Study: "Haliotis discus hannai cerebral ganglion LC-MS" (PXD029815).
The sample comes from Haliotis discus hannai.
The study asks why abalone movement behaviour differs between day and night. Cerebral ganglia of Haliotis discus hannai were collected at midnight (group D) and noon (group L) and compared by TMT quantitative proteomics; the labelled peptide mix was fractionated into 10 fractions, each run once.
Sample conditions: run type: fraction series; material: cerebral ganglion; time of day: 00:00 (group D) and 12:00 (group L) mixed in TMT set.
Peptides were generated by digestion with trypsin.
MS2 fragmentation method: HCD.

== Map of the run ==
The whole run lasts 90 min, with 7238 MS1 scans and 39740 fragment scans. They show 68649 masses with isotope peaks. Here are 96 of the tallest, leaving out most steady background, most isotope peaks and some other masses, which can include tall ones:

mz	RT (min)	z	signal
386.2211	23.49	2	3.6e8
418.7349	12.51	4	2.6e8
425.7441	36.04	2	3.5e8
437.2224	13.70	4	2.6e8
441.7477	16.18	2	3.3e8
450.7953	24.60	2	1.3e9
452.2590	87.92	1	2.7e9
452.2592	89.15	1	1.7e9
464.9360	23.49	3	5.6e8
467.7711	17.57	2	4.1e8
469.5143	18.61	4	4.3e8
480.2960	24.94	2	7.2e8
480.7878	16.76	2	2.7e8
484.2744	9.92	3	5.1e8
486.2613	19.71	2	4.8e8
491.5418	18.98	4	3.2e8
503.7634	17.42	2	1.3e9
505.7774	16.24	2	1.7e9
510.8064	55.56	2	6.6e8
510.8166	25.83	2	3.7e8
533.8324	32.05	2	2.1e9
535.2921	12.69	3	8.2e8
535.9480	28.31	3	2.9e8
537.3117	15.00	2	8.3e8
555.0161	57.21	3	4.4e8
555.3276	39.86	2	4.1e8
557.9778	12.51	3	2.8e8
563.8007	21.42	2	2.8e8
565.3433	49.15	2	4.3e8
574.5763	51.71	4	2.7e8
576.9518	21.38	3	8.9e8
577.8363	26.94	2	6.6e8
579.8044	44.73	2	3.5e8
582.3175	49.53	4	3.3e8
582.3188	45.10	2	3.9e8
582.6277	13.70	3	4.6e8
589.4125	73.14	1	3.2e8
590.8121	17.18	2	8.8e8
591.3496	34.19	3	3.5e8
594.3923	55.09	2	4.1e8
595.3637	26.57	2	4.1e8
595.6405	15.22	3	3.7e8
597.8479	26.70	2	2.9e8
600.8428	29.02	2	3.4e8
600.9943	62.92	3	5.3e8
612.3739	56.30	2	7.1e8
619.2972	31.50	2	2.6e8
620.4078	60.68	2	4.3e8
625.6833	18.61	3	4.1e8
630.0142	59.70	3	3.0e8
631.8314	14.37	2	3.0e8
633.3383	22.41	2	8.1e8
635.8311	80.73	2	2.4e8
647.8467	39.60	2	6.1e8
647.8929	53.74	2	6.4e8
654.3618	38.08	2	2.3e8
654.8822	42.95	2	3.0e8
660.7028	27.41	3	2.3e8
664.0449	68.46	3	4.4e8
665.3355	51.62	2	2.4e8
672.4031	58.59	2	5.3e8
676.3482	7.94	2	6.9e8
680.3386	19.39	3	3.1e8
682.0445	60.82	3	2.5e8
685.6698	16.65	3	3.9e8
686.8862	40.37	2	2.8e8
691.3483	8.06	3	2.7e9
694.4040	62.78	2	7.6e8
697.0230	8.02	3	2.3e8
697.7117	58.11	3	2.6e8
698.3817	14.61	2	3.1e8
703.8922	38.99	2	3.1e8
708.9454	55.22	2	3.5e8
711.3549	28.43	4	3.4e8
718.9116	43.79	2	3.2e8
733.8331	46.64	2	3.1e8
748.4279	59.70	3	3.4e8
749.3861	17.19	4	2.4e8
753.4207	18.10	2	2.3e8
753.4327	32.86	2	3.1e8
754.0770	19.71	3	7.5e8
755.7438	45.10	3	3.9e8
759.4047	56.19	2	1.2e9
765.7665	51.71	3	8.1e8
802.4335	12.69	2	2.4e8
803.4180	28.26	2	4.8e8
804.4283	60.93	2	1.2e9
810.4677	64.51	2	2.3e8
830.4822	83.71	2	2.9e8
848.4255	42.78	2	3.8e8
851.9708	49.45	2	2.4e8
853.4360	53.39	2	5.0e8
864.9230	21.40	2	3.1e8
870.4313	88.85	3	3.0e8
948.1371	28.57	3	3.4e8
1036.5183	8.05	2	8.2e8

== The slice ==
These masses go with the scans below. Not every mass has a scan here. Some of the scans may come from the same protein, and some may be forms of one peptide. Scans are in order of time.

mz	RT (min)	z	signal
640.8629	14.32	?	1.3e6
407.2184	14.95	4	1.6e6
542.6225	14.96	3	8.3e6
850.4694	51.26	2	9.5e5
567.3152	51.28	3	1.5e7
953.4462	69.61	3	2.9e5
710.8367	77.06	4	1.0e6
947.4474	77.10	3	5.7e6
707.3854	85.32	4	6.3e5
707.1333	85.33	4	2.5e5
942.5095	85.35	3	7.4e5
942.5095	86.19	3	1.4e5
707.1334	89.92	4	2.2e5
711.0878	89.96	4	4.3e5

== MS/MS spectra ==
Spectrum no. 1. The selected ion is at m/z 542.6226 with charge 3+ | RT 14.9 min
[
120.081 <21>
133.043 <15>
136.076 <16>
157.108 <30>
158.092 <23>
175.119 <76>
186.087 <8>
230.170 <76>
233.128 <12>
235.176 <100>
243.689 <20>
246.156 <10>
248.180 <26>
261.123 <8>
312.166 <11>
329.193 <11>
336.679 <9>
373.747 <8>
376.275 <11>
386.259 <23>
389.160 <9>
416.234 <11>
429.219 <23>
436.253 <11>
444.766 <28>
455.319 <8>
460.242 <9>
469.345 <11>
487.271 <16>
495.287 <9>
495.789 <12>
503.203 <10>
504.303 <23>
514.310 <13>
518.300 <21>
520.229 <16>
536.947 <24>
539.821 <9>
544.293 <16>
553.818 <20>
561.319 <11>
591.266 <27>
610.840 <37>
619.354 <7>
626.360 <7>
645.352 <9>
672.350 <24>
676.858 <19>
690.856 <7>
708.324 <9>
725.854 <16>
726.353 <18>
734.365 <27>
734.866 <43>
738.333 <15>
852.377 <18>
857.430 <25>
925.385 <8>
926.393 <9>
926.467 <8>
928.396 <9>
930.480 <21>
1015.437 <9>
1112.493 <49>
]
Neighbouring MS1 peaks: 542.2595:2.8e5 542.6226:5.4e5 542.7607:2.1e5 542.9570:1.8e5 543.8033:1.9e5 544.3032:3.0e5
Peaks accounted for: 120.081 -> immonium F; 133.043 -> immonium C(cam); 136.076 -> immonium Y; 157.108 -> y1-H2O; 158.092 -> y1-NH3; 175.119 -> y1; 230.170 -> intact tag; 246.156 -> y2; 389.160 -> y3-NH3; 436.253 -> b5-NH3++; 444.766 -> b5++; 503.203 -> y4-NH3; 518.300 -> b6++; 520.229 -> y4; 536.947 -> prec-NH3+++; 553.818 -> b7++; 591.266 -> y5; 610.840 -> b8++; 690.856 -> b9++; 738.333 -> y6; 852.377 -> y7; 1015.437 -> y8; 1112.493 -> y9
Best candidate: RK(tmt)PYNFANC(cam)AR (99%)

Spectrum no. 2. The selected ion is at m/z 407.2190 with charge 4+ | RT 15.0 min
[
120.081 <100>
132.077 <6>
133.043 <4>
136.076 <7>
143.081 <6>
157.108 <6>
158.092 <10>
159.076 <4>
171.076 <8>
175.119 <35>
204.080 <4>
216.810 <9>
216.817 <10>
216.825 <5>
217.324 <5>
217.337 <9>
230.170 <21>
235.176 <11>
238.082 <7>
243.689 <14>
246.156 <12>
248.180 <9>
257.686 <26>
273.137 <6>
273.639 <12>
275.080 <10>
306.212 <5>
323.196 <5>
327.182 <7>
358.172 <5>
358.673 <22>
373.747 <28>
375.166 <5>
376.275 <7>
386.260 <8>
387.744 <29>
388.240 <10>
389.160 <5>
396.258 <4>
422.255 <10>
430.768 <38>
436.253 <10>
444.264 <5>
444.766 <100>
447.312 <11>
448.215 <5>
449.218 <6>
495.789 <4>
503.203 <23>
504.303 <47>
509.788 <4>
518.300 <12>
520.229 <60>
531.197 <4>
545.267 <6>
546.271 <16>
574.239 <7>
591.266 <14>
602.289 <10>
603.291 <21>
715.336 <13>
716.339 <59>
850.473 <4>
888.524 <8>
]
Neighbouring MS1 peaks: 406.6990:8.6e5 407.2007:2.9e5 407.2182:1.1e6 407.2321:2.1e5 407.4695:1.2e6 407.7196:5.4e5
The same neutral mass as scan 1, in a different charge state and at about the same time. The peaks in common include scan 1's b5++, b6++, y1, y2, y4 and y5.
Peaks accounted for: 120.081 -> immonium F; 133.043 -> immonium C(cam); 136.076 -> immonium Y; 157.108 -> y1-H2O; 158.092 -> y1-NH3; 175.119 -> y1; 230.170 -> intact tag; 246.156 -> y2; 257.686 -> b2++; 275.080 -> internal-NC(cam); 306.212 -> b3++; 375.166 -> internal-PYN; 387.744 -> b4++; 389.160 -> y3-NH3; 436.253 -> b5-NH3++; 444.766 -> b5++; 503.203 -> y4-NH3; 509.788 -> b6-NH3++; 518.300 -> b6++; 520.229 -> y4; 574.239 -> y5-NH3; 591.266 -> y5; 888.524 -> b5
Best candidate: RK(tmt)PYNFANC(cam)AR (99%)

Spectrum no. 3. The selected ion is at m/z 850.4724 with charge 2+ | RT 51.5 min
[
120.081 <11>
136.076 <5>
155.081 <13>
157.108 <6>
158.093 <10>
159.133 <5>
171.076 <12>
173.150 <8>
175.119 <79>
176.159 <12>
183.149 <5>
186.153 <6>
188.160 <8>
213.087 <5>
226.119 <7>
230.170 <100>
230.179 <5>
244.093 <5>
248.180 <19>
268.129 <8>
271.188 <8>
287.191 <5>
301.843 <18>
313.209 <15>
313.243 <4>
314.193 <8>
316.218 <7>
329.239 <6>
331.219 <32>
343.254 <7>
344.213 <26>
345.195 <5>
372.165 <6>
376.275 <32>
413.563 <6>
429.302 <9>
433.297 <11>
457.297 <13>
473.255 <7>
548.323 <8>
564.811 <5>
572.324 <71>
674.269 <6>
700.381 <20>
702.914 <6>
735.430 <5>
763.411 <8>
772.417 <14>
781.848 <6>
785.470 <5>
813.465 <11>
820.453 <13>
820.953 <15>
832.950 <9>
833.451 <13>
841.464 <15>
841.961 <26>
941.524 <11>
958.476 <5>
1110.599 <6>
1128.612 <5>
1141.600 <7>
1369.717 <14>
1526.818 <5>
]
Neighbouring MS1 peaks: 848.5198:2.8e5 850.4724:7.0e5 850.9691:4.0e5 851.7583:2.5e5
Peaks accounted for: 157.108 -> y1-H2O; 158.093 -> y1-NH3; 175.119 -> y1; 230.170 -> intact tag; 244.093 -> internal-DQ; 313.209 -> y2-H2O; 314.193 -> y2-NH3; 316.218 -> a1; 331.219 -> y2; 344.213 -> b1; 429.302 -> a2; 457.297 -> b2; 564.811 -> y9++; 572.324 -> b3; 700.381 -> b4; 763.411 -> b11++; 785.470 -> a5; 813.465 -> b5; 841.464 -> prec-H2O++; 841.961 -> prec-NH3++; 941.524 -> b6; 1110.599 -> y9-H2O; 1128.612 -> y9; 1141.600 -> b8; 1369.717 -> b10
Best candidate: (tmt)-NLDQLQAEIDRR (99%)

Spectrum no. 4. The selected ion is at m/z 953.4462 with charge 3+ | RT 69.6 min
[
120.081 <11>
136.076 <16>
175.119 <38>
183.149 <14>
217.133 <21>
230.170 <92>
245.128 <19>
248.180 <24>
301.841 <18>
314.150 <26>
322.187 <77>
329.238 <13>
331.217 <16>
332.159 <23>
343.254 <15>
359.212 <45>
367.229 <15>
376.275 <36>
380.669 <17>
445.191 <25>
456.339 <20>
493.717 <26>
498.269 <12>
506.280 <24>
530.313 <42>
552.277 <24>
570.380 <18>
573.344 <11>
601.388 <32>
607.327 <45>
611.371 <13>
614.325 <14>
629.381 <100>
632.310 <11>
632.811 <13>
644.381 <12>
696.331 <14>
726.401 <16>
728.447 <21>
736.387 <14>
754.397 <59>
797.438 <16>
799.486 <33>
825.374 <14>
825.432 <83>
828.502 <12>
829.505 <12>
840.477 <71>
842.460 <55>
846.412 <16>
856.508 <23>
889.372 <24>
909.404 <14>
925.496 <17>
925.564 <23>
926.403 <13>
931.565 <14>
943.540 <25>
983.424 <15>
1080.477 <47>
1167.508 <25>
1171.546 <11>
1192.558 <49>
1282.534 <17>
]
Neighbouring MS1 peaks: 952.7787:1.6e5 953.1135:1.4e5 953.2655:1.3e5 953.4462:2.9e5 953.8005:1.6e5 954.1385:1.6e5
Peaks accounted for: 120.081 -> immonium F; 136.076 -> immonium Y; 175.119 -> y1; 230.170 -> intact tag; 314.150 -> b3-H2O++; 367.229 -> b1; 380.669 -> b4++; 445.191 -> b5++; 493.717 -> b6++; 498.269 -> b2; 552.277 -> y4; 696.331 -> b4-CH4SO; 825.374 -> b5-CH4SO; 889.372 -> b5; 909.404 -> y7; 1192.558 -> y10
Best candidate: (tmt)-HMM(ox)DEPLAPFSYPSVNQDEFTR selected as M+2 (85%)

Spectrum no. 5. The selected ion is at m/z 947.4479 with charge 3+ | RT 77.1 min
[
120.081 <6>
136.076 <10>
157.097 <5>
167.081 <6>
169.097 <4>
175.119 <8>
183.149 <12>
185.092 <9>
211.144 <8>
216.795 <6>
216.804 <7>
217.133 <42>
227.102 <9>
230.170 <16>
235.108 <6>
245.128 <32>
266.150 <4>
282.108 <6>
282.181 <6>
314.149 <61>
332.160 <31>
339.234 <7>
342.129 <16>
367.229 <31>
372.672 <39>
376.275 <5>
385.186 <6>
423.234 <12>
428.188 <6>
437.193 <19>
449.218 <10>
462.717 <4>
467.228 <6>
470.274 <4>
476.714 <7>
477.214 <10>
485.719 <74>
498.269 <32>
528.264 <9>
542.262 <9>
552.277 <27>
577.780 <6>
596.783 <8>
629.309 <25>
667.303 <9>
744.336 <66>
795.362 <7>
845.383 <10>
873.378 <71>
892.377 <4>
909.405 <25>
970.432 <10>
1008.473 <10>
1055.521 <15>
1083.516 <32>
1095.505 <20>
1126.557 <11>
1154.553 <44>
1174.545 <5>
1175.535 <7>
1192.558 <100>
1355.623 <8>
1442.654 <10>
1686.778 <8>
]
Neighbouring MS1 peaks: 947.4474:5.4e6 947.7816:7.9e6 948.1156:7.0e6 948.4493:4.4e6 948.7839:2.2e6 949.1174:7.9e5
Peaks accounted for: 120.081 -> immonium F; 136.076 -> immonium Y; 157.097 -> internal-PS-CO; 167.081 -> internal-PS-H2O; 169.097 -> internal-AP; 175.119 -> y1; 183.149 -> internal-PL-CO; 185.092 -> internal-PS; 211.144 -> internal-PL; 217.133 -> internal-PF-CO; 227.102 -> internal-EP; 230.170 -> intact tag; 235.108 -> internal-FS; 245.128 -> internal-PF; 282.181 -> internal-PLA; 314.149 -> internal-PFS-H2O; 332.160 -> internal-PFS; 339.234 -> a1; 342.129 -> internal-DEP; 367.229 -> b1; 372.672 -> b4++; 423.234 -> y3; 428.188 -> b5-H2O++; 437.193 -> b5++; 470.274 -> a2; 476.714 -> b6-H2O++; 485.719 -> b6++; 498.269 -> b2; 542.262 -> b7++; 552.277 -> y4; 577.780 -> b8++; 596.783 -> y10++; 629.309 -> b3; 667.303 -> y5; 744.336 -> b4; 795.362 -> y6; 845.383 -> a5; 873.378 -> b5; 892.377 -> y7-NH3; 909.405 -> y7; 970.432 -> b6; 1008.473 -> y8; 1055.521 -> a7; 1083.516 -> b7; 1095.505 -> y9; 1126.557 -> a8; 1154.553 -> b8; 1174.545 -> y10-H2O; 1175.535 -> y10-NH3; 1192.558 -> y10; 1355.623 -> y11; 1442.654 -> y12; 1686.778 -> y14
Best candidate: (tmt)-HMMDEPLAPFSYPSVNQDEFTR (99%)

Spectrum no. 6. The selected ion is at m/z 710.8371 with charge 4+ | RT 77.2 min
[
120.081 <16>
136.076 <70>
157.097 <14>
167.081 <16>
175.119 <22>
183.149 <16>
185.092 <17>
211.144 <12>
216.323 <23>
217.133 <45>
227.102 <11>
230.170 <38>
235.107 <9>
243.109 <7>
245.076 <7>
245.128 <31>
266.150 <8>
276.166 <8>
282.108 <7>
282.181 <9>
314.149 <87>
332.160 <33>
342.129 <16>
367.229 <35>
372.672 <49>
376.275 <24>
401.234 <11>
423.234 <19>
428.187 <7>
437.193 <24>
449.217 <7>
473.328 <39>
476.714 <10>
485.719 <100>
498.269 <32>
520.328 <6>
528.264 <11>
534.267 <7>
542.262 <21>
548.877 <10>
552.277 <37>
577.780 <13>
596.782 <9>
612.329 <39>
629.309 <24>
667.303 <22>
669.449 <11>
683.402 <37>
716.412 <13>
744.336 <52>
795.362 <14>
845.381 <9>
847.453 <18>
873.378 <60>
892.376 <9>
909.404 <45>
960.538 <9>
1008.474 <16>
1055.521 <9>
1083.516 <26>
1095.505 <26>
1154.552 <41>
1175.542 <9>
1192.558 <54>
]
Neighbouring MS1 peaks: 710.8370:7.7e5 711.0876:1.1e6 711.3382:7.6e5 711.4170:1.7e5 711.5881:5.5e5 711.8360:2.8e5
Same neutral mass as scan 5, at another charge and at about the same time. Recurring here: scan 5's y4, y5, y6, y7, y8, y9, y10 and y10++.
Peaks accounted for: 120.081 -> immonium F; 136.076 -> immonium Y; 157.097 -> internal-PS-CO; 167.081 -> internal-PS-H2O; 175.119 -> y1; 183.149 -> internal-PL-CO; 185.092 -> internal-PS; 211.144 -> internal-PL; 217.133 -> internal-PF-CO; 227.102 -> internal-EP; 230.170 -> intact tag; 235.107 -> internal-FS; 243.109 -> internal-NQ; 245.076 -> internal-DE; 245.128 -> internal-PF; 276.166 -> y2; 282.181 -> internal-PLA; 314.149 -> internal-PFS-H2O; 332.160 -> internal-PFS; 342.129 -> internal-DEP; 367.229 -> b1; 372.672 -> b4++; 423.234 -> y3; 428.187 -> b5-H2O++; 437.193 -> b5++; 476.714 -> b6-H2O++; 485.719 -> b6++; 498.269 -> b2; 534.267 -> y4-H2O; 542.262 -> b7++; 552.277 -> y4; 577.780 -> b8++; 596.782 -> y10++; 629.309 -> b3; 667.303 -> y5; 744.336 -> b4; 795.362 -> y6; 845.381 -> a5; 873.378 -> b5; 892.376 -> y7-NH3; 909.404 -> y7; 1008.474 -> y8; 1055.521 -> a7; 1083.516 -> b7; 1095.505 -> y9; 1154.552 -> b8; 1192.558 -> y10
Best candidate: (tmt)-HMMDEPLAPFSYPSVNQDEFTR (99%)

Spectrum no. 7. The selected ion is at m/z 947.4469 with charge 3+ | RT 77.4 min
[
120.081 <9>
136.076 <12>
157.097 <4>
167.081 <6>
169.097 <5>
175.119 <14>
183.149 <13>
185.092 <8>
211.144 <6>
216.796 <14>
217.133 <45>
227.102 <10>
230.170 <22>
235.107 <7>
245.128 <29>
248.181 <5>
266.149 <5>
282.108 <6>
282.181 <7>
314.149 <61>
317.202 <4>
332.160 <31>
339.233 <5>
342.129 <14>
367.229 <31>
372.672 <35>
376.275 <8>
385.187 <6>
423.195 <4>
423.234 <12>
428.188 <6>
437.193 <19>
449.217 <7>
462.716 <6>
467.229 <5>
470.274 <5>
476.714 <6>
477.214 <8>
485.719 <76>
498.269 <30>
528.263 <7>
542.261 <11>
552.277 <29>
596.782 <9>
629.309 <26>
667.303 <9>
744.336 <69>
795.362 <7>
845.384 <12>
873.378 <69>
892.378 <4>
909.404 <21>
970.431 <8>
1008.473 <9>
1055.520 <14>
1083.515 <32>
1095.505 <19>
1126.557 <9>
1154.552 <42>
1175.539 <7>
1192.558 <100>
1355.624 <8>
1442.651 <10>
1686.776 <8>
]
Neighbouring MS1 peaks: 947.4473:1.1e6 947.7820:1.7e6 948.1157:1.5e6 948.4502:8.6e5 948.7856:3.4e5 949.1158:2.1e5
The same neutral mass as scan 6, at another charge and at about the same time. The peaks in common include that scan's y4, y5, y6, y7, y8, y9, y10 and y10++.
Peaks accounted for: 120.081 -> immonium F; 136.076 -> immonium Y; 157.097 -> internal-PS-CO; 167.081 -> internal-PS-H2O; 169.097 -> internal-AP; 175.119 -> y1; 183.149 -> internal-PL-CO; 185.092 -> internal-PS; 211.144 -> internal-PL; 217.133 -> internal-PF-CO; 227.102 -> internal-EP; 230.170 -> intact tag; 235.107 -> internal-FS; 245.128 -> internal-PF; 282.181 -> internal-PLA; 314.149 -> internal-PFS-H2O; 332.160 -> internal-PFS; 339.233 -> a1; 342.129 -> internal-DEP; 367.229 -> b1; 372.672 -> b4++; 423.234 -> y3; 428.188 -> b5-H2O++; 437.193 -> b5++; 470.274 -> a2; 476.714 -> b6-H2O++; 485.719 -> b6++; 498.269 -> b2; 542.261 -> b7++; 552.277 -> y4; 596.782 -> y10++; 629.309 -> b3; 667.303 -> y5; 744.336 -> b4; 795.362 -> y6; 845.384 -> a5; 873.378 -> b5; 892.378 -> y7-NH3; 909.404 -> y7; 970.431 -> b6; 1008.473 -> y8; 1055.520 -> a7; 1083.515 -> b7; 1095.505 -> y9; 1126.557 -> a8; 1154.552 -> b8; 1175.539 -> y10-NH3; 1192.558 -> y10; 1355.624 -> y11; 1442.651 -> y12; 1686.776 -> y14
Best candidate: (tmt)-HMMDEPLAPFSYPSVNQDEFTR (99%)

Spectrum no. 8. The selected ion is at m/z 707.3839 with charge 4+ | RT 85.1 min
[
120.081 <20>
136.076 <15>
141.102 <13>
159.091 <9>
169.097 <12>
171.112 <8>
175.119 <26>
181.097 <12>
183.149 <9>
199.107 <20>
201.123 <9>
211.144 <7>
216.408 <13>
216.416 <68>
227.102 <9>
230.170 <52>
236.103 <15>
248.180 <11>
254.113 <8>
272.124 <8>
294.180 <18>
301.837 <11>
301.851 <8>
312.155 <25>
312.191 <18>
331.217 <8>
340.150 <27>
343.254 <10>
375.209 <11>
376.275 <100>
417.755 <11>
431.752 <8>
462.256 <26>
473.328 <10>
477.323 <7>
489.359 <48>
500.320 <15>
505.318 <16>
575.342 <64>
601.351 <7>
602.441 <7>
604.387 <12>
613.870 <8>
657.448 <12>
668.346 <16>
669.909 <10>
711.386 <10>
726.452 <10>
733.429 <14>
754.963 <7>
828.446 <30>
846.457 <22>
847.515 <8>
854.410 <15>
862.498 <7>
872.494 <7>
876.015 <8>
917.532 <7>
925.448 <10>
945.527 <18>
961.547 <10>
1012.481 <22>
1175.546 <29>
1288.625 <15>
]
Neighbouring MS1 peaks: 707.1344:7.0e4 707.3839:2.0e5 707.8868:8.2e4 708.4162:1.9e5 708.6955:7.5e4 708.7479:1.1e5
Peaks accounted for: 136.076 -> immonium Y; 175.119 -> y1; 230.170 -> intact tag; 254.113 -> internal-PSS-H2O; 272.124 -> internal-PSS; 294.180 -> internal-PTI-H2O; 312.191 -> internal-PTI; 331.217 -> b1; 462.256 -> b2; 575.342 -> b3; 668.346 -> y6; 828.446 -> b6-H2O; 846.457 -> b6; 854.410 -> y8; 917.532 -> a7; 925.448 -> y9; 945.527 -> b7; 1012.481 -> y10; 1175.546 -> y11; 1288.625 -> y12
Best candidate: (tmt)-TMIPSSVIPAPTIIYSAGEGHALDR selected as M+1 (99%)

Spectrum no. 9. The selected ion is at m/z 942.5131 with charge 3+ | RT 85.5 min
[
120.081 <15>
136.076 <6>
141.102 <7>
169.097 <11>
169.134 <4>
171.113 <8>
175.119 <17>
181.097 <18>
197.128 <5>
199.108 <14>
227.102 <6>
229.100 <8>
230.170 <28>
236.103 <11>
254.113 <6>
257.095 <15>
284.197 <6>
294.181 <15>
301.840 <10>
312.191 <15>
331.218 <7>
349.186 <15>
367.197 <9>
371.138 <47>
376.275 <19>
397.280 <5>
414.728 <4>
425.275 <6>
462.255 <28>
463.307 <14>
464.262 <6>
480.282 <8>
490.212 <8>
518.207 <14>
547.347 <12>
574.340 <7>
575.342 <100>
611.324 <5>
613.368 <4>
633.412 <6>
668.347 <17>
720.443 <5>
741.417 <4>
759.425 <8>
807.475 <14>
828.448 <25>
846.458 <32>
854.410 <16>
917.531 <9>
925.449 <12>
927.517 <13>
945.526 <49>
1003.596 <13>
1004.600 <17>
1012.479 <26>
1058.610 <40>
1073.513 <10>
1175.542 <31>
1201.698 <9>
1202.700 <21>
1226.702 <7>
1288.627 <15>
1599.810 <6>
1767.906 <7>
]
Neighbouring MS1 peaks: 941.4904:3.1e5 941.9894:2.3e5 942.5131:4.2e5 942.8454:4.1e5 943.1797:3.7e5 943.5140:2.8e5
Peaks accounted for: 136.076 -> immonium Y; 141.102 -> internal-PA-CO; 169.097 -> internal-PA; 171.113 -> internal-PT-CO; 175.119 -> y1; 181.097 -> internal-PT-H2O; 199.108 -> internal-PT; 230.170 -> intact tag; 294.181 -> internal-PTI-H2O; 312.191 -> internal-PTI; 331.218 -> b1; 367.197 -> internal-PAPT; 425.275 -> internal-PTII; 462.255 -> b2; 480.282 -> internal-PAPTI; 547.347 -> a3; 575.342 -> b3; 611.324 -> y5; 668.347 -> y6; 741.417 -> b5-H2O; 759.425 -> b5; 828.448 -> b6-H2O; 846.458 -> b6; 854.410 -> y8; 917.531 -> a7; 925.449 -> y9; 927.517 -> b7-H2O; 945.526 -> b7; 1012.479 -> y10; 1058.610 -> b8; 1175.542 -> y11; 1226.702 -> b10; 1288.627 -> y12; 1599.810 -> y15; 1767.906 -> y17
Best candidate: (tmt)-TMIPSSVIPAPTIIYSAGEGHALDR (90%)

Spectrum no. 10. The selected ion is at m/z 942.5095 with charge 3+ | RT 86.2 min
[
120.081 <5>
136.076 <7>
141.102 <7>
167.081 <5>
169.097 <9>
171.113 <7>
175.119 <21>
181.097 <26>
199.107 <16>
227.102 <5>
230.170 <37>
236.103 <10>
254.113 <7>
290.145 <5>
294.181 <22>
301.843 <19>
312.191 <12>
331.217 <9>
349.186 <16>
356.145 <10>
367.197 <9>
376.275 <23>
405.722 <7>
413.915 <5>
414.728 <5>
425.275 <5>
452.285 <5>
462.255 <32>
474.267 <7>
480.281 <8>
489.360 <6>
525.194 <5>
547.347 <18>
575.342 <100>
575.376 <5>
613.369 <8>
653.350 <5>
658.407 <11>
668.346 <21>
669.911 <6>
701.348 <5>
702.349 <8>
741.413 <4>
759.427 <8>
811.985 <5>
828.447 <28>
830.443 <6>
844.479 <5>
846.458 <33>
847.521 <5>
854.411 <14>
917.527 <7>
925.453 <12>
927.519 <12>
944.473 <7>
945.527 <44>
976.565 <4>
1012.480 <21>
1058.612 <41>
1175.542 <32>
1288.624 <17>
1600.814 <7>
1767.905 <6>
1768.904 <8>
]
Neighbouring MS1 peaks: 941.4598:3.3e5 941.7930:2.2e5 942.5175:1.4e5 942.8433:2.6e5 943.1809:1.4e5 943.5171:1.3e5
The same precursor as scan 9. The peaks in common include scan 9's y1, y6, y8, y9, y10, y11, y12 and y17.
Peaks accounted for: 136.076 -> immonium Y; 141.102 -> internal-PA-CO; 169.097 -> internal-PA; 171.113 -> internal-PT-CO; 175.119 -> y1; 181.097 -> internal-PT-H2O; 199.107 -> internal-PT; 230.170 -> intact tag; 290.145 -> y2; 294.181 -> internal-PTI-H2O; 312.191 -> internal-PTI; 331.217 -> b1; 367.197 -> internal-PAPT; 425.275 -> internal-PTII; 462.255 -> b2; 474.267 -> y4; 480.281 -> internal-PAPTI; 547.347 -> a3; 575.342 -> b3; 668.346 -> y6; 741.413 -> b5-H2O; 759.427 -> b5; 828.447 -> b6-H2O; 846.458 -> b6; 854.411 -> y8; 917.527 -> a7; 925.453 -> y9; 927.519 -> b7-H2O; 945.527 -> b7; 1012.480 -> y10; 1058.612 -> b8; 1175.542 -> y11; 1288.624 -> y12; 1767.905 -> y17; 1768.904 -> y17 M+1
Best candidate: (tmt)-TMIPSSVIPAPTIIYSAGEGHALDR (99%)

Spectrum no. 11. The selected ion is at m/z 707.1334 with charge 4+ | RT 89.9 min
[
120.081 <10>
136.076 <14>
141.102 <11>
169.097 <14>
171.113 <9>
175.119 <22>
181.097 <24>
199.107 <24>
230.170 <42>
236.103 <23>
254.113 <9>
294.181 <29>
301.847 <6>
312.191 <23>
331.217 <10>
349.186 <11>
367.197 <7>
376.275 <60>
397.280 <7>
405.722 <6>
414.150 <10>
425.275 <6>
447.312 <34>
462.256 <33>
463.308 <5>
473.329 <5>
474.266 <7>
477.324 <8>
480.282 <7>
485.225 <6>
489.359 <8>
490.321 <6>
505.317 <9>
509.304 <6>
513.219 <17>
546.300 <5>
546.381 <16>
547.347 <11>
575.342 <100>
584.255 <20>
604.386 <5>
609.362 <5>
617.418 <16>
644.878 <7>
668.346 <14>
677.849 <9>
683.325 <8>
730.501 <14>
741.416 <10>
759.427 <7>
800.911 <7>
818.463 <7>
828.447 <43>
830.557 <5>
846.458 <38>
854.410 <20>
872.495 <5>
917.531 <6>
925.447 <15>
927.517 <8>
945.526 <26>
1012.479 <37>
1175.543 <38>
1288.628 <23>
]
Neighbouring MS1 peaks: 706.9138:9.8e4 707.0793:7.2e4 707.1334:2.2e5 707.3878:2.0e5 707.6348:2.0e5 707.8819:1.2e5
Same neutral mass as scan 10, at another charge, but 4 min later. Recurring here: scan 10's y1, y4, y6, y8, y9, y10, y11 and y12.
Peaks accounted for: 136.076 -> immonium Y; 141.102 -> internal-PA-CO; 169.097 -> internal-PA; 171.113 -> internal-PT-CO; 175.119 -> y1; 181.097 -> internal-PT-H2O; 199.107 -> internal-PT; 230.170 -> intact tag; 294.181 -> internal-PTI-H2O; 312.191 -> internal-PTI; 331.217 -> b1; 367.197 -> internal-PAPT; 425.275 -> internal-PTII; 462.256 -> b2; 474.266 -> y4; 480.282 -> internal-PAPTI; 547.347 -> a3; 575.342 -> b3; 668.346 -> y6; 741.416 -> b5-H2O; 759.427 -> b5; 818.463 -> a6; 828.447 -> b6-H2O; 846.458 -> b6; 854.410 -> y8; 917.531 -> a7; 925.447 -> y9; 927.517 -> b7-H2O; 945.526 -> b7; 1012.479 -> y10; 1175.543 -> y11; 1288.628 -> y12
Best candidate: (tmt)-TMIPSSVIPAPTIIYSAGEGHALDR (99%)

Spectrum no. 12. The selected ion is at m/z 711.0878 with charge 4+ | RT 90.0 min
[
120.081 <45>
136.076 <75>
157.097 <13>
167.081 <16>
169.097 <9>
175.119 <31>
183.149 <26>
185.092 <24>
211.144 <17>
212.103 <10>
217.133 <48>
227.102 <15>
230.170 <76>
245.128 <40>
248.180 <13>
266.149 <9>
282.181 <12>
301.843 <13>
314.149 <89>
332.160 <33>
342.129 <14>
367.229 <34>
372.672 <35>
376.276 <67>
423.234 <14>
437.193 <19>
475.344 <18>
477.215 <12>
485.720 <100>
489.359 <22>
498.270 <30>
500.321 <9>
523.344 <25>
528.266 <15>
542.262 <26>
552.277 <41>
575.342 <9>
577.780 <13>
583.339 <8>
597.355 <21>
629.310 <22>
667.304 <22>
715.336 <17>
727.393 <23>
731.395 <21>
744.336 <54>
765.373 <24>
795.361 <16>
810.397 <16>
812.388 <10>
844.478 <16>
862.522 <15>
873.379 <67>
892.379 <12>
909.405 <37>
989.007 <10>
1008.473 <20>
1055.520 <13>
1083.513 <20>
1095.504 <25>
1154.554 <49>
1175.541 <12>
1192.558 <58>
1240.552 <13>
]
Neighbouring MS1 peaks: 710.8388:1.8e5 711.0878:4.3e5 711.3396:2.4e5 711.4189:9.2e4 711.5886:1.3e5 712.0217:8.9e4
Peaks accounted for: 120.081 -> immonium F; 136.076 -> immonium Y; 157.097 -> internal-PS-CO; 167.081 -> internal-PS-H2O; 169.097 -> internal-AP; 175.119 -> y1; 183.149 -> internal-PL-CO; 185.092 -> internal-PS; 211.144 -> internal-PL; 217.133 -> internal-PF-CO; 227.102 -> internal-EP; 230.170 -> intact tag; 245.128 -> internal-PF; 282.181 -> internal-PLA; 314.149 -> internal-PFS-H2O; 332.160 -> internal-PFS; 342.129 -> internal-DEP; 367.229 -> b1; 372.672 -> b4++; 423.234 -> y3; 437.193 -> b5++; 485.720 -> b6++; 498.270 -> b2; 542.262 -> b7++; 552.277 -> y4; 577.780 -> b8++; 629.310 -> b3; 667.304 -> y5; 744.336 -> b4; 795.361 -> y6; 873.379 -> b5; 892.379 -> y7-NH3; 909.405 -> y7; 1008.473 -> y8; 1055.520 -> a7; 1083.513 -> b7; 1095.504 -> y9; 1154.554 -> b8; 1175.541 -> y10-NH3; 1192.558 -> y10
Best candidate: (tmt)-HMMDEPLAPFSYPSVNQDEFTR selected as M+1 (99%)

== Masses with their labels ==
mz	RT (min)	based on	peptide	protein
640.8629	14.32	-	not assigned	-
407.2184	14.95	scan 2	RK(tmt)PYNFANC(cam)AR	Hemocyanin type 2 (A0A7R6MNQ8)
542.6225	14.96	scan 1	RK(tmt)PYNFANC(cam)AR	Hemocyanin type 2 (A0A7R6MNQ8)
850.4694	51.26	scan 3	(tmt)-NLDQLQAEIDRR	Hemocyanin type 2 (A0A7R6MNQ8)
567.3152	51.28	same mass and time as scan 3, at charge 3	(tmt)-NLDQLQAEIDRR	Hemocyanin type 2 (A0A7R6MNQ8)
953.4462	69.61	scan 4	(tmt)-HMM(ox)DEPLAPFSYPSVNQDEFTR selected as M+2	Hemocyanin type 2 (A0A7R6MNQ8)
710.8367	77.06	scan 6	(tmt)-HMMDEPLAPFSYPSVNQDEFTR	Hemocyanin type 2 (A0A7R6MNQ8)
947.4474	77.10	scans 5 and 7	(tmt)-HMMDEPLAPFSYPSVNQDEFTR	Hemocyanin type 2 (A0A7R6MNQ8)
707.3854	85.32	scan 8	(tmt)-TMIPSSVIPAPTIIYSAGEGHALDR selected as M+1	Hemocyanin type 2 (A0A7R6MNQ8)
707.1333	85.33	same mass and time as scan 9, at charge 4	(tmt)-TMIPSSVIPAPTIIYSAGEGHALDR	Hemocyanin type 2 (A0A7R6MNQ8)
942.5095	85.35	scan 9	(tmt)-TMIPSSVIPAPTIIYSAGEGHALDR	Hemocyanin type 2 (A0A7R6MNQ8)
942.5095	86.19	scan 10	(tmt)-TMIPSSVIPAPTIIYSAGEGHALDR	Hemocyanin type 2 (A0A7R6MNQ8)
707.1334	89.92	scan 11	(tmt)-TMIPSSVIPAPTIIYSAGEGHALDR	Hemocyanin type 2 (A0A7R6MNQ8)
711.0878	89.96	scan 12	(tmt)-HMMDEPLAPFSYPSVNQDEFTR selected as M+1	Hemocyanin type 2 (A0A7R6MNQ8)

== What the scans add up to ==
- Scans 1, 2, 3, 4, 5, 6, 7, 8, 9, 10, 11 and 12: 4 peptides of Hemocyanin type 2 (A0A7R6MNQ8, Haliotis discus). These scans cover residues 2346-2357, 2449-2473 and 3109-3141 of its 3426 residues.